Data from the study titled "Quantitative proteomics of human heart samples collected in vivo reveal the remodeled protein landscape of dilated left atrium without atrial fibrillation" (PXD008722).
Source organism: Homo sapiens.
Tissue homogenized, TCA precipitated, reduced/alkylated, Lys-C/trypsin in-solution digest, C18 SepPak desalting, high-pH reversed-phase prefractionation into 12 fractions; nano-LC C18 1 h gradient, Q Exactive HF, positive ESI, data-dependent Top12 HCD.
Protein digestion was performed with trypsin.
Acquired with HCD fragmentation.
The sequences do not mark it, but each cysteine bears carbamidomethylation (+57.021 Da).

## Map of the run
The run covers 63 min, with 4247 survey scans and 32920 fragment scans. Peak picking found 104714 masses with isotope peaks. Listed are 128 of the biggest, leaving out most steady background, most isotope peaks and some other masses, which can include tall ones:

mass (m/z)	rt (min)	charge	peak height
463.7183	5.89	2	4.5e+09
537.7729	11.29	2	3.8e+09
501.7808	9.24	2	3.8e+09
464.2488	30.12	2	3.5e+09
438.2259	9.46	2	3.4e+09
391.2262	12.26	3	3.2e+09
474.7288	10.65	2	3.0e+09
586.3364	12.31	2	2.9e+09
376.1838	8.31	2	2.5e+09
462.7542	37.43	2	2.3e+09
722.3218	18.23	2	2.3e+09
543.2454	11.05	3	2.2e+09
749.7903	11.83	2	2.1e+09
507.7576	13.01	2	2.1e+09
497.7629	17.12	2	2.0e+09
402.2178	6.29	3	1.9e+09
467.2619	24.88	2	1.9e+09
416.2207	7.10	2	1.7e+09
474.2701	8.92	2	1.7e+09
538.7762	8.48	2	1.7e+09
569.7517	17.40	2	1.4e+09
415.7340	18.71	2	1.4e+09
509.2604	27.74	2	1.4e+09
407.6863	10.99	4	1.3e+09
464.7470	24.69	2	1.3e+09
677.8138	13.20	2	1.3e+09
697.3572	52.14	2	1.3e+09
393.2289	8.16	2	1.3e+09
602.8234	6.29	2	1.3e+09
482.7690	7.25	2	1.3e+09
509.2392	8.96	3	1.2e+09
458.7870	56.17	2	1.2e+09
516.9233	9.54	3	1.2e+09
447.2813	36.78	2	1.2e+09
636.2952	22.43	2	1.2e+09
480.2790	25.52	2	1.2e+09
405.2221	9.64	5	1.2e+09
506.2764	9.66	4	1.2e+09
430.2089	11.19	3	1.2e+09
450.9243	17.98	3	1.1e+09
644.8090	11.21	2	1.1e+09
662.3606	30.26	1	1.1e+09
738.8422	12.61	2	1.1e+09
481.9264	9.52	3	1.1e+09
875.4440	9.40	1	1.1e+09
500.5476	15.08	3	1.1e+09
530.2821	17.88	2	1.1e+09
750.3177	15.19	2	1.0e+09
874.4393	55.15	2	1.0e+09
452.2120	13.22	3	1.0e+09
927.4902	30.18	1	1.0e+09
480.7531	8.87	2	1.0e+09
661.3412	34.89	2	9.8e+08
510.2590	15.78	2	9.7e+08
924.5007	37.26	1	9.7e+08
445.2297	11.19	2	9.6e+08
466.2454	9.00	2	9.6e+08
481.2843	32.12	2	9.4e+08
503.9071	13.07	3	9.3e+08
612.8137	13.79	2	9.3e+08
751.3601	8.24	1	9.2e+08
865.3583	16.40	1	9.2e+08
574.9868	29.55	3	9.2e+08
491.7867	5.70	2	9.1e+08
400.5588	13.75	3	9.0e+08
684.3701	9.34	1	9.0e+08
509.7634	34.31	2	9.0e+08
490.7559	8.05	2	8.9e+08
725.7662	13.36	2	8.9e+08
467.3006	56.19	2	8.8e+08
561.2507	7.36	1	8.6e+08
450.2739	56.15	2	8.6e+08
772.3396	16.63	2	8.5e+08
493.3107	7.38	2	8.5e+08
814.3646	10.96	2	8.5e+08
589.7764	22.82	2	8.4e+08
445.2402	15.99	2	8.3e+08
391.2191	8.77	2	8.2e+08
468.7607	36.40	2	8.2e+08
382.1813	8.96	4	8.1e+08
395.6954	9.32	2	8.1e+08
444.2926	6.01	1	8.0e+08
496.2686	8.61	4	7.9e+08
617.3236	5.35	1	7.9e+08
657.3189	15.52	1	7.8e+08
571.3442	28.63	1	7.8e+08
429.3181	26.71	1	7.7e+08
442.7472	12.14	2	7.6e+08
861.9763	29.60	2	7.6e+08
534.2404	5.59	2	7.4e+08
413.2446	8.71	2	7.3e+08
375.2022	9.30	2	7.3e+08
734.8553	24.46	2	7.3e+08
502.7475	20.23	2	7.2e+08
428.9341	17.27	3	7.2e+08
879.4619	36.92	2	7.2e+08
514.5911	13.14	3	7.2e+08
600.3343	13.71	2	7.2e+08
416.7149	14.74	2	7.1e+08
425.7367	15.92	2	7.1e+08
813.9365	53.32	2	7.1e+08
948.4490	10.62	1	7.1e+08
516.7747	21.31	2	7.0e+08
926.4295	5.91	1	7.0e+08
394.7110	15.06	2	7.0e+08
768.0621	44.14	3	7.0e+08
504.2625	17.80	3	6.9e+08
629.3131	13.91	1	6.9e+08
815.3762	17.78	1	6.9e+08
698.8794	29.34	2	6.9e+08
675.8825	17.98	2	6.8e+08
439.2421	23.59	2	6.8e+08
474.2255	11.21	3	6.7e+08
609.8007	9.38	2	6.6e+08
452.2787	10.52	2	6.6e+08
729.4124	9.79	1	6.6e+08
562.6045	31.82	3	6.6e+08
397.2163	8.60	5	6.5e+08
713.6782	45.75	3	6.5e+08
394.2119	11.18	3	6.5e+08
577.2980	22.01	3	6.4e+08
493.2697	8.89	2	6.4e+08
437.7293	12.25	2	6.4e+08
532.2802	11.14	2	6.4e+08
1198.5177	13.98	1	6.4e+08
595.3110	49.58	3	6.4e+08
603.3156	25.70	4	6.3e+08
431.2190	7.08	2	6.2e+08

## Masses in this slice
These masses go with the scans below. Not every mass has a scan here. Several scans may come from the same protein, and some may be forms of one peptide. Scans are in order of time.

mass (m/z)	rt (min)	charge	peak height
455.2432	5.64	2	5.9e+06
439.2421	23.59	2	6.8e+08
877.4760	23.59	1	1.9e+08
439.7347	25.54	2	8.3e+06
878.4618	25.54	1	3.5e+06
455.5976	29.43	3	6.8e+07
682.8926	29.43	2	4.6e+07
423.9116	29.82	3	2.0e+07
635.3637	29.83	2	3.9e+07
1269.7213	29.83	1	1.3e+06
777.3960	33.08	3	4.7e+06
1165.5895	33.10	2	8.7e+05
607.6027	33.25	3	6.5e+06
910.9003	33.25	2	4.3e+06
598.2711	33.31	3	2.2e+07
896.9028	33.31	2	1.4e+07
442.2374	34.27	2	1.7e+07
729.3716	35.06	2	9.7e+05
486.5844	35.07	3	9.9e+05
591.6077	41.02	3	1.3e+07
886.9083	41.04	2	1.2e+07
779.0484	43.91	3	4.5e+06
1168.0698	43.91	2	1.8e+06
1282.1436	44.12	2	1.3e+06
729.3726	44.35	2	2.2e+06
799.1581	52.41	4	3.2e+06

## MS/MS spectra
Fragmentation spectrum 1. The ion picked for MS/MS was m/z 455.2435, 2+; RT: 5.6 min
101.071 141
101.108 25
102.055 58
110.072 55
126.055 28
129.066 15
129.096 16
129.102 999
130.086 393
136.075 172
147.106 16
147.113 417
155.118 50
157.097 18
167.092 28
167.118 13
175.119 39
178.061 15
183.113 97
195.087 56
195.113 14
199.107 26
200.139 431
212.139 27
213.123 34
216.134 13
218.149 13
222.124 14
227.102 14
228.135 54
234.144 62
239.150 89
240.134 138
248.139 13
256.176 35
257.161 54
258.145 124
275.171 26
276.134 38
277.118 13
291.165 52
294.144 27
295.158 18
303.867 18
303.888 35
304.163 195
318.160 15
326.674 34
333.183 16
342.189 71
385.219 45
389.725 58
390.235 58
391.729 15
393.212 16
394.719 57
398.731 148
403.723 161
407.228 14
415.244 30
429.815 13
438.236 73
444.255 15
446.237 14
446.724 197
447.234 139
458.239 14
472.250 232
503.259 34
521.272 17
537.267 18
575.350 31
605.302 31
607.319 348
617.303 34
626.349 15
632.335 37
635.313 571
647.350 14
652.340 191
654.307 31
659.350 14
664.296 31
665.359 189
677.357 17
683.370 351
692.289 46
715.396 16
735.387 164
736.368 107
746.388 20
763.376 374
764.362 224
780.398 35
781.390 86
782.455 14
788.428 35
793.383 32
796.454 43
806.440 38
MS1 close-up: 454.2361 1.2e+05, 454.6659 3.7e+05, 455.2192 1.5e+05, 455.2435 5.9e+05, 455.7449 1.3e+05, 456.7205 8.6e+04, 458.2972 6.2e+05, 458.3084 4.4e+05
Best candidate: VRESYQK, fairly high, 95%
Protein: NAD(P) transhydrogenase, mitochondrial (NNT, Q13423)
Ion assignments: 101.071: imm. Q, 101.108: imm. K, 102.055: imm. E, 129.102: y1-H2O, 130.086: y1-NH3, 136.075: imm. Y, 147.113: y1, 239.150: b2-NH3, 256.176: b2, 257.161: y2-H2O, 258.145: y2-NH3, 275.171: y2, 318.160: b5++, 385.219: b3, 438.236: y3, 444.255: a4, 446.237: p-H2O++, 446.724: p-NH3++, 472.250: b4, 607.319: a5, 617.303: b5-H2O, 635.313: b5, 654.307: y5, 763.376: b6, 793.383: y6-NH3

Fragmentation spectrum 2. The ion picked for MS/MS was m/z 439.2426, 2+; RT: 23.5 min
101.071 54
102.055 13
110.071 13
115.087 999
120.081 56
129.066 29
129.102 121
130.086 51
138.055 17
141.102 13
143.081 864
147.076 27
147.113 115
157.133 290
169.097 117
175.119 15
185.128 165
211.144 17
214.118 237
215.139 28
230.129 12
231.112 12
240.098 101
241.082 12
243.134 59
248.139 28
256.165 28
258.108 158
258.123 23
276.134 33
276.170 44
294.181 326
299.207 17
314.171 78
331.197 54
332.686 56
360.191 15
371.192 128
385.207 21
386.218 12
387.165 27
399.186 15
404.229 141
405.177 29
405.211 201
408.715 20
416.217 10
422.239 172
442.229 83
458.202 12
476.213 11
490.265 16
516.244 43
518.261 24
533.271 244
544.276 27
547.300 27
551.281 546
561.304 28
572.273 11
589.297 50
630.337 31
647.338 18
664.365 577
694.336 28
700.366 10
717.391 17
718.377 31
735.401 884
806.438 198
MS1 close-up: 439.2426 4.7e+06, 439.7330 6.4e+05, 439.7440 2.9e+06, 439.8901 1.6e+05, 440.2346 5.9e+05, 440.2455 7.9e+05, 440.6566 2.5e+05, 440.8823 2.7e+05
Best candidate: AAALEQFK, high, 99%
Protein: NAD(P) transhydrogenase, mitochondrial (NNT, Q13423)
Ion assignments: 101.071: imm. Q, 102.055: imm. E, 115.087: a2, 120.081: imm. F, 129.102: y1-H2O, 130.086: y1-NH3, 143.081: b2, 147.113: y1, 157.133: int. AL-CO, 185.128: int. AL, 214.118: b3, 215.139: int. LE-CO, 240.098: int. EQ-H2O, 243.134: int. LE, 248.139: int. QF-CO, 256.165: int. AAL, 258.108: int. EQ, 276.134: int. QF, 276.170: y2-H2O, 294.181: y2, 314.171: int. ALE, 332.686: y5++, 371.192: int. LEQ, 385.207: int. AALE, 387.165: int. EQF-H2O, 404.229: y3-H2O, 405.177: int. EQF, 405.211: y3-NH3, 422.239: y3, 442.229: int. ALEQ, 518.261: int. LEQF, 533.271: y4-H2O, 551.281: y4, 647.338: y5-NH3, 664.365: y5, 717.391: y6-H2O, 718.377: y6-NH3, 735.401: y6, 806.438: y7

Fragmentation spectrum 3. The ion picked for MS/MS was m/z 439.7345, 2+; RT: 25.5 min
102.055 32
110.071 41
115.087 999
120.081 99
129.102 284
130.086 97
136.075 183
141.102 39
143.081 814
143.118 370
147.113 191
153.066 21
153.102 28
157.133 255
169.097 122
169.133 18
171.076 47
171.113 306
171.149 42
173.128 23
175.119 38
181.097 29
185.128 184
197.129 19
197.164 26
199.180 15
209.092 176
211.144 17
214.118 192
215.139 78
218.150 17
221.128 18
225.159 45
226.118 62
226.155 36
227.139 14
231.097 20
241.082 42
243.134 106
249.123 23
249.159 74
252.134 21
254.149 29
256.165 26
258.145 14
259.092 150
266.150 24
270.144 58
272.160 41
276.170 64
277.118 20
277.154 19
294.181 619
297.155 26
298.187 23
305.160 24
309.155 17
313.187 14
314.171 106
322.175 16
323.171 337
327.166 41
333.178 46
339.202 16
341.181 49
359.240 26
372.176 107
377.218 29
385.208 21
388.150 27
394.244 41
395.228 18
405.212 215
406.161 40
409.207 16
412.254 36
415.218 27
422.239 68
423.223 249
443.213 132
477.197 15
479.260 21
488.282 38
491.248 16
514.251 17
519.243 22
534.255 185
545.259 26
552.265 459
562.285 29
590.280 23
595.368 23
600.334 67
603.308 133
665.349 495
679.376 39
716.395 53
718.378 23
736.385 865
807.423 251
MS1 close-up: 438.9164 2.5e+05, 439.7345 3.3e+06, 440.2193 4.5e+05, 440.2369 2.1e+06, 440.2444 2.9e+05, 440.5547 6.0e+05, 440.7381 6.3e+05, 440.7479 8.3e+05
Compared with scan 2, this peptide measures about 0.98 Da heavier. Shared peaks include scan 2's b2, b3, y1 and y2. Shifted by that mass, divided by the ion's charge: that scan's y3 to 423.223, y4 to 552.265, y5 to 665.349, y5++ to 333.178, y6 to 736.385.
Best candidate: AAALEQ[+0.9840]FK, high, 98%
Protein: NAD(P) transhydrogenase, mitochondrial (NNT, Q13423)
Ion assignments: 102.055: imm. E, 115.087: a2, 120.081: imm. F, 129.102: y1-H2O, 130.086: y1-NH3, 143.081: b2, 147.113: y1, 157.133: int. AL-CO, 185.128: int. AL, 214.118: b3, 215.139: int. LE-CO, 231.097: int. EQ[+0.9840]-CO, 241.082: int. EQ[+0.9840]-H2O, 243.134: int. LE, 249.123: int. Q[+0.9840]F-CO, 256.165: int. AAL, 259.092: int. EQ[+0.9840], 276.170: y2-H2O, 277.118: int. Q[+0.9840]F, 277.154: y2-NH3, 294.181: y2, 314.171: int. ALE, 333.178: y5++, 372.176: int. LEQ[+0.9840], 385.208: int. AALE, 388.150: int. EQ[+0.9840]F-H2O, 405.212: y3-H2O, 406.161: int. EQ[+0.9840]F, 423.223: y3, 443.213: int. ALEQ[+0.9840], 519.243: int. LEQ[+0.9840]F, 534.255: y4-H2O, 552.265: y4, 665.349: y5, 718.378: y6-H2O, 736.385: y6, 807.423: y7

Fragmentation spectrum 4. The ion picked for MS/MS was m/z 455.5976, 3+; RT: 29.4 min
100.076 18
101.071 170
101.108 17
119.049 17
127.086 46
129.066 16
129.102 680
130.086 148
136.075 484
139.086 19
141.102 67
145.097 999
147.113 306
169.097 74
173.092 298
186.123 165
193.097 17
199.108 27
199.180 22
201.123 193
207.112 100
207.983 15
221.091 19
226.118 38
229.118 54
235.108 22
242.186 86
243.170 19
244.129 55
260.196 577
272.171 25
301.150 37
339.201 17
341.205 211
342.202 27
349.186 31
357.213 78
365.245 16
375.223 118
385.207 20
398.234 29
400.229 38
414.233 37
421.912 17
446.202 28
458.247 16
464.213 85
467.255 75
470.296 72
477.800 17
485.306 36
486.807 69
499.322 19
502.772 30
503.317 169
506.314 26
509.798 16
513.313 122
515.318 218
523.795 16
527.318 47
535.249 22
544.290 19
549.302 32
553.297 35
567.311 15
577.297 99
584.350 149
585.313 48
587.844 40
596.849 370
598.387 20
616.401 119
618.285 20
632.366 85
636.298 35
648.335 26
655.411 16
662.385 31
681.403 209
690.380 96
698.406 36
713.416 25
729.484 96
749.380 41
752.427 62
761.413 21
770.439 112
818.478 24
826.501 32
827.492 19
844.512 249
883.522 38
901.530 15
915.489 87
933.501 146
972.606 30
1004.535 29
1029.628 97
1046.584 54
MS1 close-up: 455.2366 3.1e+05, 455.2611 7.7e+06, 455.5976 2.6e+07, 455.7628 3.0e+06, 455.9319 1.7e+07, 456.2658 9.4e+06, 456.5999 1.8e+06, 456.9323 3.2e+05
Best candidate: TAYGKDLIKDLK, high, 99%
Protein: Annexin A11 (ANXA11, P50995)
Ion assignments: 101.108: imm. K, 129.102: y1-H2O, 130.086: y1-NH3, 136.075: imm. Y, 145.097: a2, 147.113: y1, 173.092: b2, 186.123: int. GK, 193.097: int. YG-CO, 201.123: int. DL-CO, 207.112: int. AY-CO, 221.091: int. YG, 229.118: int. DL, 235.108: int. AY, 242.186: y2-H2O, 243.170: y2-NH3, 244.129: int. KD, 260.196: y2, 301.150: int. GKD, 342.202: int. DLI, 349.186: int. YGK, 357.213: y3-H2O, 365.245: y6++, 375.223: y3, 398.234: y10+++, 414.233: int. GKDL, 421.912: y11+++, 464.213: int. YGKD, 470.296: int. KDLI, 477.800: y8-H2O++, 485.306: y4-H2O, 486.807: y8++, 503.317: y4, 506.314: y9-H2O++, 515.318: y9++, 544.290: b10-H2O++, 553.297: b10++, 587.844: y10-H2O++, 596.849: y10++, 598.387: y5-H2O, 616.401: y5, 618.285: b6-H2O, 632.366: y11++, 636.298: b6, 729.484: y6, 749.380: b7, 826.501: y7-H2O, 827.492: y7-NH3, 844.512: y7, 972.606: y8, 1029.628: y9

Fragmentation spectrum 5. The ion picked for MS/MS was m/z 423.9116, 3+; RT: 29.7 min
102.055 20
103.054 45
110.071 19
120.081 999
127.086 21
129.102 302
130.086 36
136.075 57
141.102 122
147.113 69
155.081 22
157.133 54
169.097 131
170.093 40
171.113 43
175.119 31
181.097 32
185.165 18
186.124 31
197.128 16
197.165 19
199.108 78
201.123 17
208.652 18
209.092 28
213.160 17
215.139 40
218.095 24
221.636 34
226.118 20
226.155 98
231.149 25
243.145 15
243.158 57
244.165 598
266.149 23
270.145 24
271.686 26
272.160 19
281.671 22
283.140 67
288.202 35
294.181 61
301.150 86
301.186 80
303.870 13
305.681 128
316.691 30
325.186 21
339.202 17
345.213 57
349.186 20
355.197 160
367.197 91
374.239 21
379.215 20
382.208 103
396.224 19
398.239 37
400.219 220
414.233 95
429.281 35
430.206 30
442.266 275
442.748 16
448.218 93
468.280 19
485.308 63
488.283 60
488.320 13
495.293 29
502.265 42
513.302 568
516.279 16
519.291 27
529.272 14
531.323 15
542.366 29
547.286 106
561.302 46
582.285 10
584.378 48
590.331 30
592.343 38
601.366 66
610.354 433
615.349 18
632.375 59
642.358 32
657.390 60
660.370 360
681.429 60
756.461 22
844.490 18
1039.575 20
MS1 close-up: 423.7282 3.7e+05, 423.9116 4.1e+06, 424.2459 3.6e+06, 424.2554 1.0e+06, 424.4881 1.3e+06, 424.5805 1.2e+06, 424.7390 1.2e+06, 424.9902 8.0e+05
Best candidate: DGKVIFPAPTPK, high, 99%
Protein: NAD(P) transhydrogenase, mitochondrial (NNT, Q13423)
Ion assignments: 120.081: imm. F, 129.102: y1-H2O, 130.086: y1-NH3, 141.102: int. PA-CO, 147.113: y1, 169.097: int. PA, 171.113: int. PT-CO, 181.097: int. PT-H2O, 185.165: int. VI-CO, 186.124: int. GK, 199.108: int. PT, 213.160: int. VI, 221.636: y4++, 226.155: y2-H2O, 244.165: y2, 266.149: int. PAP, 270.145: int. APT, 283.140: b3-H2O, 301.150: b3, 305.681: y6++, 345.213: y3, 367.197: int. PAPT, 379.215: b7++, 382.208: b4-H2O, 400.219: b4, 442.266: y4, 485.308: a5, 488.320: int. KVIF, 495.293: b5-H2O, 513.302: b5, 592.343: y6-H2O, 610.354: y6, 632.375: a6, 642.358: b6-H2O, 660.370: b6
Further peaks fit a co-eluting peptide: LEGDLKGPEVDIKGPK [z=4] - 301.186: y3, 429.281: y4, 542.366: y5, 657.390: y6, 756.461: y7, 1039.575: y10

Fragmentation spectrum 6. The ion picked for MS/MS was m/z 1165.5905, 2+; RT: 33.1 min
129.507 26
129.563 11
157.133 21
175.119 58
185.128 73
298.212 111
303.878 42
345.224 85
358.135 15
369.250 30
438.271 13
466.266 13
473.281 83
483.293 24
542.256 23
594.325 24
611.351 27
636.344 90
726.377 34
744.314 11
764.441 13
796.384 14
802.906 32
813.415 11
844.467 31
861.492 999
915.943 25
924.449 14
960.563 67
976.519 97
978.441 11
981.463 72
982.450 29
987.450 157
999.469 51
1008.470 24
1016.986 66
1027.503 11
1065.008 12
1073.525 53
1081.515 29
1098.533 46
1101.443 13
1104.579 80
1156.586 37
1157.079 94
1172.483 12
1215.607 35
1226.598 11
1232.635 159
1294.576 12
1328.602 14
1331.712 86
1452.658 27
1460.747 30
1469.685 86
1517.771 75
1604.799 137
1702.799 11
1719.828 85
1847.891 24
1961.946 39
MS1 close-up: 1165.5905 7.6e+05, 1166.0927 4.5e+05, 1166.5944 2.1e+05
Best candidate: ALLANQDSGEVQQDPKYQGLR, high, 99%
Protein: Serine--tRNA ligase, mitochondrial (SARS2, Q9NP81)
Ion assignments: 157.133: a2, 175.119: y1, 185.128: b2, 298.212: b3, 345.224: y3, 358.135: int. NQD, 369.250: b4, 466.266: b5-NH3, 473.281: y4, 483.293: b5, 594.325: b6-NH3, 611.351: b6, 636.344: y5, 726.377: b7, 764.441: y6, 796.384: b8-NH3, 802.906: y14++, 813.415: b8, 844.467: y7-NH3, 861.492: y7, 915.943: y16-NH3++, 924.449: y16++, 976.519: y8, 981.463: y17++, 982.450: b10-NH3, 999.469: b10, 1008.470: y18-NH3++, 1016.986: y18++, 1065.008: y19-NH3++, 1073.525: y19++, 1081.515: b11-NH3, 1098.533: b11, 1104.579: y9, 1156.586: p-H2O++, 1157.079: p-NH3++, 1215.607: y10-NH3, 1226.598: b12, 1232.635: y10, 1331.712: y11, 1452.658: b14-NH3, 1460.747: y12, 1469.685: b14, 1517.771: y13, 1604.799: y14, 1702.799: y15-NH3, 1719.828: y15, 1847.891: y16, 1961.946: y17

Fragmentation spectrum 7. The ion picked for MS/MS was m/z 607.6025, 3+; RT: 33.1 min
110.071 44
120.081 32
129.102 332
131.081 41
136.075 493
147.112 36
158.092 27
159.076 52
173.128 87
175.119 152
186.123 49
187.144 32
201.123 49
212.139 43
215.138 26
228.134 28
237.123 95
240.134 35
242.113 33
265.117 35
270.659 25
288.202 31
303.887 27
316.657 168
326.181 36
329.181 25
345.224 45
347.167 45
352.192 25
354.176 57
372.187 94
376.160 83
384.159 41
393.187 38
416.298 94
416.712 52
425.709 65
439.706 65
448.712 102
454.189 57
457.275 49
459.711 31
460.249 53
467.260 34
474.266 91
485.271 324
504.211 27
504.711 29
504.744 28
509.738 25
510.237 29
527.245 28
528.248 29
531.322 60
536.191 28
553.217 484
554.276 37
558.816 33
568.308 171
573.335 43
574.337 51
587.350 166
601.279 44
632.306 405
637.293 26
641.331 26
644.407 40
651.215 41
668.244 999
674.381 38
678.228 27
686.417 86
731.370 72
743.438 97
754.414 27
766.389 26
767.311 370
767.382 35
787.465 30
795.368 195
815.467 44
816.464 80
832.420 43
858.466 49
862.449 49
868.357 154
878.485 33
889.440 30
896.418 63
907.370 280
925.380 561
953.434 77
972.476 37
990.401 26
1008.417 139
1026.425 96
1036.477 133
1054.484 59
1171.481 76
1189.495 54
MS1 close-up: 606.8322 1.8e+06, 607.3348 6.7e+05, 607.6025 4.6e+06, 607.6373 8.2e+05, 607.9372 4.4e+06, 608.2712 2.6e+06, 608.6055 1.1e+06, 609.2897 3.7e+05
Best candidate: KGADIM[+15.9949]YTGTVDCW[+31.9898]R, fairly high, 90%
Protein: ADP/ATP translocase 1 (SLC25A4, P12235) (or a close relative)
Ion assignments: 120.081: b3-H2O++, 131.081: int. TG-CO, 136.075: imm. Y, 158.092: y1-NH3, 159.076: int. TG, 173.128: int. TV-CO, 175.119: y1, 186.123: b2, 201.123: int. TV, 237.123: int. YT-CO, 240.134: b3-NH3, 265.117: int. YT, 316.657: b6++, 354.176: b4-H2O, 372.187: b4, 376.160: y2-NH3, 384.159: y5++, 393.187: y2, 439.706: b8-H2O++, 448.712: b8++, 454.189: y7-H2O++, 457.275: a5, 467.260: b5-H2O, 485.271: b5, 504.711: y8-H2O++, 536.191: y3-NH3, 553.217: y3, 568.308: b6-CH4SO, 632.306: b6, 651.215: y4-NH3, 668.244: y4, 731.370: b7-CH4SO, 767.311: y5, 795.368: b7, 832.420: b8-CH4SO, 868.357: y6, 889.440: b9-CH4SO, 896.418: b8, 907.370: y7-H2O, 925.380: y7, 953.434: b9, 1008.417: y8-H2O, 1026.425: y8, 1036.477: b10-H2O, 1054.484: b10, 1171.481: y9-H2O, 1189.495: y9

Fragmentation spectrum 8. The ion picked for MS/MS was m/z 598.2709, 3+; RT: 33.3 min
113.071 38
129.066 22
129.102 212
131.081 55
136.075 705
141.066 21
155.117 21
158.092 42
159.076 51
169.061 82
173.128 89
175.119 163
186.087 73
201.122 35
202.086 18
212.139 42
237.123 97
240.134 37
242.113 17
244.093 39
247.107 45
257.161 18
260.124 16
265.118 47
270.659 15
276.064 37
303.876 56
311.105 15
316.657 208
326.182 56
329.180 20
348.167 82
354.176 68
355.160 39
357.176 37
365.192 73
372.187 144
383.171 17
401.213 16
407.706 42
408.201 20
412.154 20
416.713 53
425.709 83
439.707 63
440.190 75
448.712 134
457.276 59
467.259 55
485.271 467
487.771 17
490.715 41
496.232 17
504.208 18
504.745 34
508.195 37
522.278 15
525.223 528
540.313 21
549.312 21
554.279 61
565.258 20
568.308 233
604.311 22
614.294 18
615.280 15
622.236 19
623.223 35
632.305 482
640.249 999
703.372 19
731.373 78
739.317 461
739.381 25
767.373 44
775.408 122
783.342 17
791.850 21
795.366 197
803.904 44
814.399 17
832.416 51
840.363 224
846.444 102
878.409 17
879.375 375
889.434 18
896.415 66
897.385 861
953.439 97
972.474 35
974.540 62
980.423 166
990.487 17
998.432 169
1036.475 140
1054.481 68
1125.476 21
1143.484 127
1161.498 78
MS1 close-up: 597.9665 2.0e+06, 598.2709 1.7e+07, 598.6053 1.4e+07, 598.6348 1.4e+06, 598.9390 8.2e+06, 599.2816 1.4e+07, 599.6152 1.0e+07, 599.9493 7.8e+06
Relative to scan 7, this peptide measures about 27.99 Da lighter. The peaks in common include scan 7's b6, b6++, b7, b8, b8++, b9, b10 and y1. Moved by the same mass: that scan's y2 to 365.192, y3 to 525.223, y4 to 640.249, y5 to 739.317, y6 to 840.363.
Best candidate: KGADIM[+15.9949]YTGTVDCW[+3.9949]R, fairly high, 90%
Protein: ADP/ATP translocase 1 (SLC25A4, P12235) (or a close relative)
Ion assignments: 129.066: int. GA, 131.081: int. TG-CO, 136.075: imm. Y, 141.066: int. TG-H2O, 158.092: y1-NH3, 159.076: int. TG, 173.128: int. TV-CO, 175.119: y1, 201.122: int. TV, 237.123: int. YT-CO, 240.134: b3-NH3, 242.113: int. TGT-H2O, 244.093: int. GAD, 247.107: int. YT-H2O, 257.161: b3, 260.124: int. TGT, 265.118: int. YT, 276.064: int. DC, 311.105: int. M[+15.9949]Y, 316.657: b6++, 348.167: y2-NH3, 354.176: b4-H2O, 355.160: b4-NH3, 357.176: int. GADI, 365.192: y2, 372.187: b4, 412.154: int. M[+15.9949]YT, 439.707: b8-H2O++, 440.190: y7-H2O++, 448.712: b8++, 457.276: a5, 467.259: b5-H2O, 485.271: b5, 490.715: y8-H2O++, 508.195: y3-NH3, 525.223: y3, 568.308: b6-CH4SO, 604.311: a6, 614.294: b6-H2O, 615.280: b6-NH3, 622.236: y4-H2O, 623.223: y4-NH3, 632.305: b6, 640.249: y4, 731.373: b7-CH4SO, 739.317: y5, 767.373: a7, 795.366: b7, 832.416: b8-CH4SO, 840.363: y6, 878.409: b8-H2O, 889.434: b9-CH4SO, 896.415: b8, 897.385: y7, 953.439: b9, 980.423: y8-H2O, 990.487: b10-CH4SO, 998.432: y8, 1036.475: b10-H2O, 1054.481: b10, 1143.484: y9-H2O, 1161.498: y9

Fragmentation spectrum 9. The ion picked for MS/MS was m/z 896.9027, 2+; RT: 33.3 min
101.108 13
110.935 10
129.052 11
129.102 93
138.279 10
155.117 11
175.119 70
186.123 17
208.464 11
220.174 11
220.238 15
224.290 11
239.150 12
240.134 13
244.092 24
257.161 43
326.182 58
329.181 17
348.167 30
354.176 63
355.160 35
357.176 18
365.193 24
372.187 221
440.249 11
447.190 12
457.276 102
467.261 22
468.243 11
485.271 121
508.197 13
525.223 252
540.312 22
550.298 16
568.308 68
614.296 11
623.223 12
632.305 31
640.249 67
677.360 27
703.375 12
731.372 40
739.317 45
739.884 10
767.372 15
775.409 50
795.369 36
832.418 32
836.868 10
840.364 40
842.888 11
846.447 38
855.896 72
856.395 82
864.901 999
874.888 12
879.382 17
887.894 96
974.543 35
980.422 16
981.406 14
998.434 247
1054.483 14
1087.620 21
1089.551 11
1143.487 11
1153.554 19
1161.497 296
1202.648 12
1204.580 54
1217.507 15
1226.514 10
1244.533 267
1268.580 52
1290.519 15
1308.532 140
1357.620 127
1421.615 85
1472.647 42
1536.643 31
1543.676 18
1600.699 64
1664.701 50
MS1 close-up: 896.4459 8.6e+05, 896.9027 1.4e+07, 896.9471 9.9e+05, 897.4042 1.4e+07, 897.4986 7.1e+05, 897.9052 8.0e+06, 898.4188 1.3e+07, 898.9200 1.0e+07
Same neutral mass as scan 8, at another charge and at about the same time. Shared peaks include that scan's y1, y2, y3, y4, y5, y6, y8 and y9.
Best candidate: KGADIM[+15.9949]YTGTVDCW[+3.9949]R, fairly high, 90%
Protein: ADP/ATP translocase 1 (SLC25A4, P12235) (or a close relative)
Ion assignments: 101.108: a1, 175.119: y1, 186.123: b2, 239.150: b3-H2O, 240.134: b3-NH3, 244.092: int. GAD, 257.161: b3, 348.167: y2-NH3, 354.176: b4-H2O, 355.160: b4-NH3, 357.176: int. GADI, 365.193: y2, 372.187: b4, 447.190: int. ADIM[+15.9949], 457.276: a5, 467.261: b5-H2O, 468.243: b5-NH3, 485.271: b5, 508.197: y3-NH3, 525.223: y3, 568.308: b6-CH4SO, 614.296: b6-H2O, 623.223: y4-NH3, 632.305: b6, 640.249: y4, 731.372: b7-CH4SO, 739.317: y5, 767.372: a7, 795.369: b7, 832.418: b8-CH4SO, 840.364: y6, 864.901: p-CH4SO++, 879.382: b8-NH3, 887.894: p-H2O++, 980.422: y8-H2O, 981.406: y8-NH3, 998.434: y8, 1054.483: b10, 1089.551: b11-CH4SO, 1143.487: y9-H2O, 1153.554: b11, 1161.497: y9, 1204.580: b12-CH4SO, 1244.533: y10-CH4SO, 1268.580: b12, 1290.519: y10-H2O, 1308.532: y10, 1357.620: y11-CH4SO, 1421.615: y11, 1472.647: y12-CH4SO, 1536.643: y12, 1543.676: y13-CH4SO, 1600.699: y14-CH4SO, 1664.701: y14

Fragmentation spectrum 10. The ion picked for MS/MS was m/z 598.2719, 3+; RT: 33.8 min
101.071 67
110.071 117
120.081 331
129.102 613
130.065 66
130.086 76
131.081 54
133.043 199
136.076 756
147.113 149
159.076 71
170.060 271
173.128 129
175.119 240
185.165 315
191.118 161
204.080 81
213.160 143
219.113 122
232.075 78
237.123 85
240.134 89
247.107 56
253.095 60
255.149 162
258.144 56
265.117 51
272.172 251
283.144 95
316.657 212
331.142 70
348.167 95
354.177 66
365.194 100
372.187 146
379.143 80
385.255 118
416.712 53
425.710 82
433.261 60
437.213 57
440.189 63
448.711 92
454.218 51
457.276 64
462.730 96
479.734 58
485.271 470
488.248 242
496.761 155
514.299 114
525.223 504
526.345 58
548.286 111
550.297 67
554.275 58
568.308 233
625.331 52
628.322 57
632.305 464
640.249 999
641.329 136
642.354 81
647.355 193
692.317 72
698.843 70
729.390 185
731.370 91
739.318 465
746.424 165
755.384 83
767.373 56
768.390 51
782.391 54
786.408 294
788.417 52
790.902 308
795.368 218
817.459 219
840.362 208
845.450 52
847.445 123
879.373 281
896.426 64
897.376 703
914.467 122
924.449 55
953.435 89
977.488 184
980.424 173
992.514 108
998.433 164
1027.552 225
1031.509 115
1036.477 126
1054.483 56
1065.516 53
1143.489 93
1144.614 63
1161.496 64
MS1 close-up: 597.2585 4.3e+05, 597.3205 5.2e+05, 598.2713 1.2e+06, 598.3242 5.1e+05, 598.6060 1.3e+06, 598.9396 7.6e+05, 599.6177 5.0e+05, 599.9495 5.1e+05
Same precursor as scan 8. Shared peaks include scan 8's y1, y2, y3, y4, y5, y6, y8 and y9.
Best candidate: KGADIM[+15.9949]YTGTVDCW[+3.9949]R, fairly high, 90%
Protein: ADP/ATP translocase 1 (SLC25A4, P12235) (or a close relative)
Ion assignments: 120.081: b3-H2O++, 131.081: int. TG-CO, 133.043: imm. C(cam), 136.076: imm. Y, 159.076: int. TG, 175.119: y1, 237.123: int. YT-CO, 240.134: b3-NH3, 247.107: int. YT-H2O, 258.144: int. GTV, 265.117: int. YT, 316.657: b6++, 348.167: y2-NH3, 354.177: b4-H2O, 365.194: y2, 372.187: b4, 440.189: y7-H2O++, 448.711: b8++, 457.276: a5, 485.271: b5, 525.223: y3, 568.308: b6-CH4SO, 632.305: b6, 640.249: y4, 731.370: b7-CH4SO, 739.318: y5, 767.373: a7, 795.368: b7, 840.362: y6, 879.373: y7-H2O, 953.435: b9, 980.424: y8-H2O, 998.433: y8, 1036.477: b10-H2O, 1054.483: b10, 1143.489: y9-H2O, 1161.496: y9

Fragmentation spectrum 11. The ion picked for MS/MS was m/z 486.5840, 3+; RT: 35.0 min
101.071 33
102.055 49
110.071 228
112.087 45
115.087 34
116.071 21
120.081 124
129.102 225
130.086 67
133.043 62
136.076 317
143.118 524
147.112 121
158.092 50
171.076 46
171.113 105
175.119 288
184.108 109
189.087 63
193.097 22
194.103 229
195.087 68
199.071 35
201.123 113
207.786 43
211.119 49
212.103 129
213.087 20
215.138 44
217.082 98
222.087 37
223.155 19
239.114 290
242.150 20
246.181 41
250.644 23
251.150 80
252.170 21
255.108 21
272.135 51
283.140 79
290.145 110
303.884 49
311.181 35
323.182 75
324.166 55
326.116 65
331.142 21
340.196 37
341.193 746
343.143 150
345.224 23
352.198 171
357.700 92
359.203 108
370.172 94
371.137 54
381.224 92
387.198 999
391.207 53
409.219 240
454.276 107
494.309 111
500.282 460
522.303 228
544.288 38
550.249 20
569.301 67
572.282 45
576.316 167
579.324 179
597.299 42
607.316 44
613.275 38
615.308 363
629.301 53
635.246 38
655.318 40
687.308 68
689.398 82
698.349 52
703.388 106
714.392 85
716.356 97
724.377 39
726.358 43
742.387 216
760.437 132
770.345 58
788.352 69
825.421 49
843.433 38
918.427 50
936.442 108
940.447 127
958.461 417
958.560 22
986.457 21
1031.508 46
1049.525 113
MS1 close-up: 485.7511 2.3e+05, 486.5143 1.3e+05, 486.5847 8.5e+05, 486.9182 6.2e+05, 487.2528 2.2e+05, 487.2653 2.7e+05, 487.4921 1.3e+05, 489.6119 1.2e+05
Best candidate: GITHIGYTDLPS[+27.9949]R, fairly high, 90%
Protein: NAD(P) transhydrogenase, mitochondrial (NNT, Q13423)
Ion assignments: 110.071: imm. H, 112.087: imm. R-NH3, 136.076: imm. Y, 143.118: a2, 158.092: y1-NH3, 171.113: b2, 175.119: y1, 189.087: int. TD-CO, 194.103: y3++, 199.071: int. TD-H2O, 211.119: int. TH-CO, 213.087: int. PS[+27.9949], 215.138: int. IT, 217.082: int. TD, 223.155: int. HI-CO, 239.114: int. TH, 250.644: y4++, 251.150: int. HI, 272.135: y2-H2O, 290.145: y2, 352.198: int. ITH, 370.172: y3-NH3, 381.224: a4, 387.198: y3, 391.207: b4-H2O, 409.219: b4, 494.309: a5, 500.282: y4, 522.303: b5, 579.324: b6, 597.299: y5-H2O, 615.308: y5, 698.349: y6-H2O, 714.392: a7, 716.356: y6, 724.377: b7-H2O, 742.387: b7, 825.421: b8-H2O, 843.433: b8, 918.427: y8-H2O, 936.442: y8, 940.447: b9-H2O, 958.461: b9, 1031.508: y9-H2O, 1049.525: y9

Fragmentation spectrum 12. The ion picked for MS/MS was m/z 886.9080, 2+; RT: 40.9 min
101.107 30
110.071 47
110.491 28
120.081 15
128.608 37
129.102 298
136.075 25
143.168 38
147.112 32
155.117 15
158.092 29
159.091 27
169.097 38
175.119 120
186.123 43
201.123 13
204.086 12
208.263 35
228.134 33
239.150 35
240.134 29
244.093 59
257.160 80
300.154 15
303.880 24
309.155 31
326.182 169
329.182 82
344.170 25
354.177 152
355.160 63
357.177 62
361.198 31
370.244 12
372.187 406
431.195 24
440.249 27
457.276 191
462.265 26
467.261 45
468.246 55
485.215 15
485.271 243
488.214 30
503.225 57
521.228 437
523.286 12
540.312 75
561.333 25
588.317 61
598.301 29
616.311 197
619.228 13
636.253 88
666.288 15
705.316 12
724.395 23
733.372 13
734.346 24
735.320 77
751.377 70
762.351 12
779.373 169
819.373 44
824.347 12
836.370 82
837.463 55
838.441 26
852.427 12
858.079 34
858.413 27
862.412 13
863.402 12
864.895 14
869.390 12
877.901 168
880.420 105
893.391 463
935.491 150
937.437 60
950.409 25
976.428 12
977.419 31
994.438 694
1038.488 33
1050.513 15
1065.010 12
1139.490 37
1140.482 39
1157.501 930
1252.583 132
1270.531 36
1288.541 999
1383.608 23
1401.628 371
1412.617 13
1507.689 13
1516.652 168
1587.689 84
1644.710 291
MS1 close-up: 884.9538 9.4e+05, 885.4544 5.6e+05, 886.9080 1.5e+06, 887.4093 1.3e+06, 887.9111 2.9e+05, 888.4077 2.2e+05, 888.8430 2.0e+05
Compared with scan 9, the neutral mass is about 19.99 Da lighter. Recurring here: scan 9's b2, b3, b4, b5 and y1. Shifted by that mass: that scan's y10 to 1288.541, y11 to 1401.628, y12 to 1516.652, y14 to 1644.710.
Best candidate: KGADIMYTGTVDCWR, high, 99%
Protein: ADP/ATP translocase 1 (SLC25A4, P12235) (or a close relative)
Ion assignments: 101.107: a1, 136.075: imm. Y, 158.092: y1-NH3, 159.091: imm. W, 169.097: b2-NH3, 175.119: y1, 186.123: b2, 201.123: int. TV, 239.150: b3-H2O, 240.134: b3-NH3, 244.093: int. GAD, 257.160: b3, 300.154: int. ADI, 344.170: y2-NH3, 354.177: b4-H2O, 355.160: b4-NH3, 357.177: int. GADI, 361.198: y2, 372.187: b4, 431.195: int. ADIM, 457.276: a5, 467.261: b5-H2O, 468.246: b5-NH3, 485.271: b5, 521.228: y3, 588.317: a6, 598.301: b6-H2O, 616.311: b6, 619.228: y4-NH3, 636.253: y4, 735.320: y5, 751.377: a7, 762.351: b7-NH3, 779.373: b7, 836.370: y6, 852.427: a8, 862.412: b8-H2O, 863.402: b8-NH3, 877.901: p-H2O++, 880.420: b8, 893.391: y7, 937.437: b9, 976.428: y8-H2O, 977.419: y8-NH3, 994.438: y8, 1038.488: b10, 1139.490: y9-H2O, 1140.482: y9-NH3, 1157.501: y9, 1252.583: b12, 1270.531: y10-H2O, 1288.541: y10, 1383.608: y11-H2O, 1401.628: y11, 1412.617: b13, 1516.652: y12, 1587.689: y13, 1644.710: y14

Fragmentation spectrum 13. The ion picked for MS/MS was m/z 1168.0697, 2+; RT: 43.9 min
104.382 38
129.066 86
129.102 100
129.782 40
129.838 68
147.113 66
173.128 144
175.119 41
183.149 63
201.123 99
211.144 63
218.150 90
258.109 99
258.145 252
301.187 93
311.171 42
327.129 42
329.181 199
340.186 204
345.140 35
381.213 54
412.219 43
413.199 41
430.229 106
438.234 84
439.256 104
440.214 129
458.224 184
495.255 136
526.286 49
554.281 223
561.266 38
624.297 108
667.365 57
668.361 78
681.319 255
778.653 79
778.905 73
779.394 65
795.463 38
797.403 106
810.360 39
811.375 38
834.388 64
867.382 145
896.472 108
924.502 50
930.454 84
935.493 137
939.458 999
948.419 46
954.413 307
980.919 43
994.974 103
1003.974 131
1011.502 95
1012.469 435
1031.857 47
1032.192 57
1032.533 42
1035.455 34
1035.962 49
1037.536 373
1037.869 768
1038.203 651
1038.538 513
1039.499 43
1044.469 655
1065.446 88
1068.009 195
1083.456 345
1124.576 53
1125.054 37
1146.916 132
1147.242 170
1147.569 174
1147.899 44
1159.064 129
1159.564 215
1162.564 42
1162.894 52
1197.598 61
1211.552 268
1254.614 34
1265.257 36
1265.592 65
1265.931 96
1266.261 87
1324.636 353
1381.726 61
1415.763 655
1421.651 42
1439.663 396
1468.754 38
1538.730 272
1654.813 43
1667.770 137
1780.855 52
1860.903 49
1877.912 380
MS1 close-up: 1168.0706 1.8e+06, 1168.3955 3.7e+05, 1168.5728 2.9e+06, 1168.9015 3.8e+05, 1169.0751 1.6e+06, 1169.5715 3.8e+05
Best candidate: SLGAEPLEVDLKESGEGQ[+0.9840]GGYAK, high, 99%
Protein: NAD(P) transhydrogenase, mitochondrial (NNT, Q13423)
Ion assignments: 129.066: int. GA, 129.102: y1-H2O, 147.113: y1, 173.128: a2, 183.149: int. PL-CO, 201.123: b2, 211.144: int. PL, 218.150: y2, 258.109: int. GAE, 258.145: b3, 301.187: a4, 311.171: b4-H2O, 329.181: b4, 340.186: int. EPL, 381.213: y3, 430.229: a5, 438.234: y4, 439.256: int. PLEV, 440.214: b5-H2O, 458.224: b5, 495.255: y5, 554.281: int. PLEVD, 624.297: y6, 667.365: int. PLEVDL, 668.361: b7, 681.319: y7, 779.394: b8-H2O, 797.403: b8, 810.360: y8, 834.388: y16++, 867.382: y9, 896.472: b9, 930.454: y18-H2O++, 939.458: y18++, 954.413: y10, 994.974: y19-H2O++, 1003.974: y19++, 1011.502: b10, 1039.499: y20++, 1065.446: y11-H2O, 1068.009: y21++, 1083.456: y11, 1124.576: b11, 1159.064: p-H2O++, 1159.564: p-NH3++, 1211.552: y12, 1324.636: y13, 1381.726: b13, 1421.651: y14-H2O, 1439.663: y14, 1468.754: b14, 1538.730: y15, 1654.813: b16, 1667.770: y16, 1780.855: y17, 1877.912: y18

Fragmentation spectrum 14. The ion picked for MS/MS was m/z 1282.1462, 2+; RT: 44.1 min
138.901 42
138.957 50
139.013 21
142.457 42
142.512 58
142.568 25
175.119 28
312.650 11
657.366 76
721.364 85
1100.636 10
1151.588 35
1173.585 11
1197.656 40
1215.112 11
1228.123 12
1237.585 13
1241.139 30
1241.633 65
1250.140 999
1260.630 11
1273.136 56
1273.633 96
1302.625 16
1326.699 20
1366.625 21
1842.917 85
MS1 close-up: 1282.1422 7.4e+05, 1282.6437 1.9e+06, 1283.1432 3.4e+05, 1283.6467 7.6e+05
Best candidate: LLISLSQGNRDESTNVDM[+15.9949]SLAQR, low, 60%; or anything else, low, 40%
Protein: Annexin A11 (ANXA11, P50995), if the peptide is right
Ion assignments: 175.119: y1, 657.366: y6-CH4SO, 721.364: y6, 1173.585: y11-CH4SO, 1197.656: b11, 1237.585: y11, 1250.140: p-CH4SO++, 1273.136: p-H2O++, 1273.633: p-NH3++, 1302.625: y12-CH4SO, 1326.699: b12, 1366.625: y12, 1842.917: b17

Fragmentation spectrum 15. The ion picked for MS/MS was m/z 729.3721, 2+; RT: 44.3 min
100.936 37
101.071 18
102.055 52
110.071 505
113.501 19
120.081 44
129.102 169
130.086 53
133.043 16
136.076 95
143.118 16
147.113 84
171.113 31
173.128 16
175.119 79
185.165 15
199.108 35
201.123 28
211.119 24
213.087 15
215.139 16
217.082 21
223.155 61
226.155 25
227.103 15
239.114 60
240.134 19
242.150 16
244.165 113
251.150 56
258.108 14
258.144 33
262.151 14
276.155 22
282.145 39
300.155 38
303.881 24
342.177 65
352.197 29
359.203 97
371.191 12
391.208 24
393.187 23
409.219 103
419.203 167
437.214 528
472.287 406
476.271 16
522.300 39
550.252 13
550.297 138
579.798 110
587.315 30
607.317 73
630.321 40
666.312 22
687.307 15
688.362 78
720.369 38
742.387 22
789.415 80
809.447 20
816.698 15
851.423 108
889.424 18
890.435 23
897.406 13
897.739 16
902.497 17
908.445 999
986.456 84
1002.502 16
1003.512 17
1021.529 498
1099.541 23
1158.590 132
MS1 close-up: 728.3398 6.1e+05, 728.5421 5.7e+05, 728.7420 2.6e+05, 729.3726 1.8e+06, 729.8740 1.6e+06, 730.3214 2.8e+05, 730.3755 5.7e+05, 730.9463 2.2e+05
Best candidate: [+27.9949]-GITHIGYTDLPSR, fairly high, 85%; or anything else, very low, 15%
Protein: NAD(P) transhydrogenase, mitochondrial (NNT, Q13423)
Ion assignments: 110.071: imm. H, 136.076: imm. Y, 171.113: a2, 175.119: y1, 199.108: b2, 211.119: int. TH-CO, 215.139: int. IT, 217.082: int. TD, 223.155: int. HI-CO, 239.114: int. TH, 251.150: int. HI, 262.151: y2, 282.145: b3-H2O, 300.155: b3, 342.177: y3-NH3, 352.197: int. ITH, 359.203: y3, 409.219: a4, 419.203: b4-H2O, 437.214: b4, 472.287: y4, 522.300: a5, 550.297: b5, 579.798: y10++, 587.315: y5, 607.317: b6, 630.321: y11++, 688.362: y6, 720.369: p-H2O++, 851.423: y7, 890.435: y8-H2O, 908.445: y8, 986.456: b9, 1003.512: y9-H2O, 1021.529: y9, 1099.541: b10, 1158.590: y10

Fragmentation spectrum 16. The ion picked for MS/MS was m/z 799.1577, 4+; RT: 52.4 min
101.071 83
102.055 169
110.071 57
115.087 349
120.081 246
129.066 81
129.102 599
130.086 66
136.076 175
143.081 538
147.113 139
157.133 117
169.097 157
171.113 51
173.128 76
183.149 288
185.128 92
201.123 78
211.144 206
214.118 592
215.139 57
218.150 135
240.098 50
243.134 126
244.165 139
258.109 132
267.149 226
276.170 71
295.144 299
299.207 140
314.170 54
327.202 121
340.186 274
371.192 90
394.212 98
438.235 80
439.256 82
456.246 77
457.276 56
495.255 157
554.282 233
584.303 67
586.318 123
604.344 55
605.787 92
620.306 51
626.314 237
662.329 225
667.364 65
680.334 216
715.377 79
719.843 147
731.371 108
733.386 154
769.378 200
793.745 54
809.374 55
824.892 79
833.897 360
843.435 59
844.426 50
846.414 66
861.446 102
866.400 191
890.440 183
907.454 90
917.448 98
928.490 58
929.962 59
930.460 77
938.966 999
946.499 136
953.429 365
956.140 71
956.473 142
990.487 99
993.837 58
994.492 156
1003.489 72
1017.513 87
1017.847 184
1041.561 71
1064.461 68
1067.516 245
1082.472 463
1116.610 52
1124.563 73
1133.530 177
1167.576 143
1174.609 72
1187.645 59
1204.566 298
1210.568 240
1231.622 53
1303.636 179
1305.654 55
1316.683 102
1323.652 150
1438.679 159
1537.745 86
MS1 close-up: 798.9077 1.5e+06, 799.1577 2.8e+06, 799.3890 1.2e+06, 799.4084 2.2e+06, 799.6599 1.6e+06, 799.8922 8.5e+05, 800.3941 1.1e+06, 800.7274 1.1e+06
Best candidate: AAALEQFKSLGAEPLEVDLKESGEGQGGYAK via the M+1 peak, high, 99%
Protein: NAD(P) transhydrogenase, mitochondrial (NNT, Q13423)
Ion assignments: 101.071: imm. Q, 102.055: imm. E, 115.087: a2, 120.081: imm. F, 129.066: int. GA, 129.102: y1-H2O, 130.086: y1-NH3, 136.076: imm. Y, 143.081: b2, 147.113: y1, 157.133: int. AL-CO, 171.113: int. LG, 183.149: int. PL-CO, 185.128: int. AL, 201.123: y2-NH3, 211.144: int. PL, 214.118: b3, 215.139: int. LE-CO, 218.150: y2, 240.098: int. EQ-H2O, 243.134: int. LE, 258.109: int. EQ, 276.170: int. FK, 299.207: a4, 314.170: int. ALE, 327.202: b4, 340.186: int. EPL, 371.192: int. LEQ, 438.235: y4, 439.256: int. PLEV, 456.246: b5, 495.255: y5, 554.282: int. PLEVD, 584.303: b6, 605.787: y12++, 626.314: y18+++, 662.329: y13++, 667.364: int. PLEVDL, 680.334: y7, 719.843: y14++, 731.371: b7, 769.378: y15++, 809.374: y8, 824.892: y16-H2O++, 833.897: y16++, 866.400: y9, 890.440: y17++, 928.490: b9-H2O, 929.962: y18-H2O++, 930.460: y18-NH3++, 938.966: y18++, 946.499: b9, 953.429: y10, 956.140: y27+++, 956.473: y27+++ isotope, 993.837: y28+++, 994.492: y19-H2O++, 1003.489: y19++, 1017.513: y29+++, 1017.847: y29+++ isotope, 1064.461: y11-H2O, 1067.516: y21++, 1082.472: y11, 1116.610: b11, 1167.576: y23++, 1187.645: b12, 1210.568: y12, 1231.622: y24++, 1316.683: b13, 1323.652: y13, 1438.679: y14, 1537.745: y15

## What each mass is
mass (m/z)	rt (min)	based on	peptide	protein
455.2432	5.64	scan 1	VRESYQK	NNT
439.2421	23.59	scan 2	AAALEQFK	NNT
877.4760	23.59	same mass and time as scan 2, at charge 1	AAALEQFK	NNT
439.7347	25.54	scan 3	AAALEQ[+0.9840]FK	NNT
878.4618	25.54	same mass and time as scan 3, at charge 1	AAALEQ[+0.9840]FK	NNT
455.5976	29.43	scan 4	TAYGKDLIKDLK	ANXA11
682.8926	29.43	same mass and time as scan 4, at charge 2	TAYGKDLIKDLK	ANXA11
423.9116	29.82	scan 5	DGKVIFPAPTPK	NNT
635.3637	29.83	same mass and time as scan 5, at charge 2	DGKVIFPAPTPK	NNT
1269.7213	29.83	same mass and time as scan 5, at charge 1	DGKVIFPAPTPK	NNT
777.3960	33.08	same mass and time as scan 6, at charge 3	ALLANQDSGEVQQDPKYQGLR	SARS2
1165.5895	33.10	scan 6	ALLANQDSGEVQQDPKYQGLR	SARS2
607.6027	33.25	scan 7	KGADIM[+15.9949]YTGTVDCW[+31.9898]R	SLC25A4 (or a close relative)
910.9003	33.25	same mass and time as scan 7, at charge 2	KGADIM[+15.9949]YTGTVDCW[+31.9898]R	SLC25A4 (or a close relative)
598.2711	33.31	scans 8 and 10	KGADIM[+15.9949]YTGTVDCW[+3.9949]R	SLC25A4 (or a close relative)
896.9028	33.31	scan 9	KGADIM[+15.9949]YTGTVDCW[+3.9949]R	SLC25A4 (or a close relative)
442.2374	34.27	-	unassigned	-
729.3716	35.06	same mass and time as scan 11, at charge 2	GITHIGYTDLPS[+27.9949]R	NNT
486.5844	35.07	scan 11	GITHIGYTDLPS[+27.9949]R	NNT
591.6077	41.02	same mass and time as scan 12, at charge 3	KGADIMYTGTVDCWR	SLC25A4 (or a close relative)
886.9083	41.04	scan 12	KGADIMYTGTVDCWR	SLC25A4 (or a close relative)
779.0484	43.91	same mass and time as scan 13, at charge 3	SLGAEPLEVDLKESGEGQ[+0.9840]GGYAK	NNT
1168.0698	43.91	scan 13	SLGAEPLEVDLKESGEGQ[+0.9840]GGYAK	NNT
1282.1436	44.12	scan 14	LLISLSQGNRDESTNVDM[+15.9949]SLAQR (uncertain)	ANXA11, if the peptide is right
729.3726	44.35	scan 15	[+27.9949]-GITHIGYTDLPSR	NNT
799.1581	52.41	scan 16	AAALEQFKSLGAEPLEVDLKESGEGQGGYAK via the M+1 peak	NNT

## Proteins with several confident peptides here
- Scans 1, 2, 3, 5, 11, 13, 15 and 16: 6 peptides of NAD(P) transhydrogenase, mitochondrial (NNT, Q13423). These scans cover residues 260-290, 367-379, 431-442 and 1080-1086 of its 1086 residues.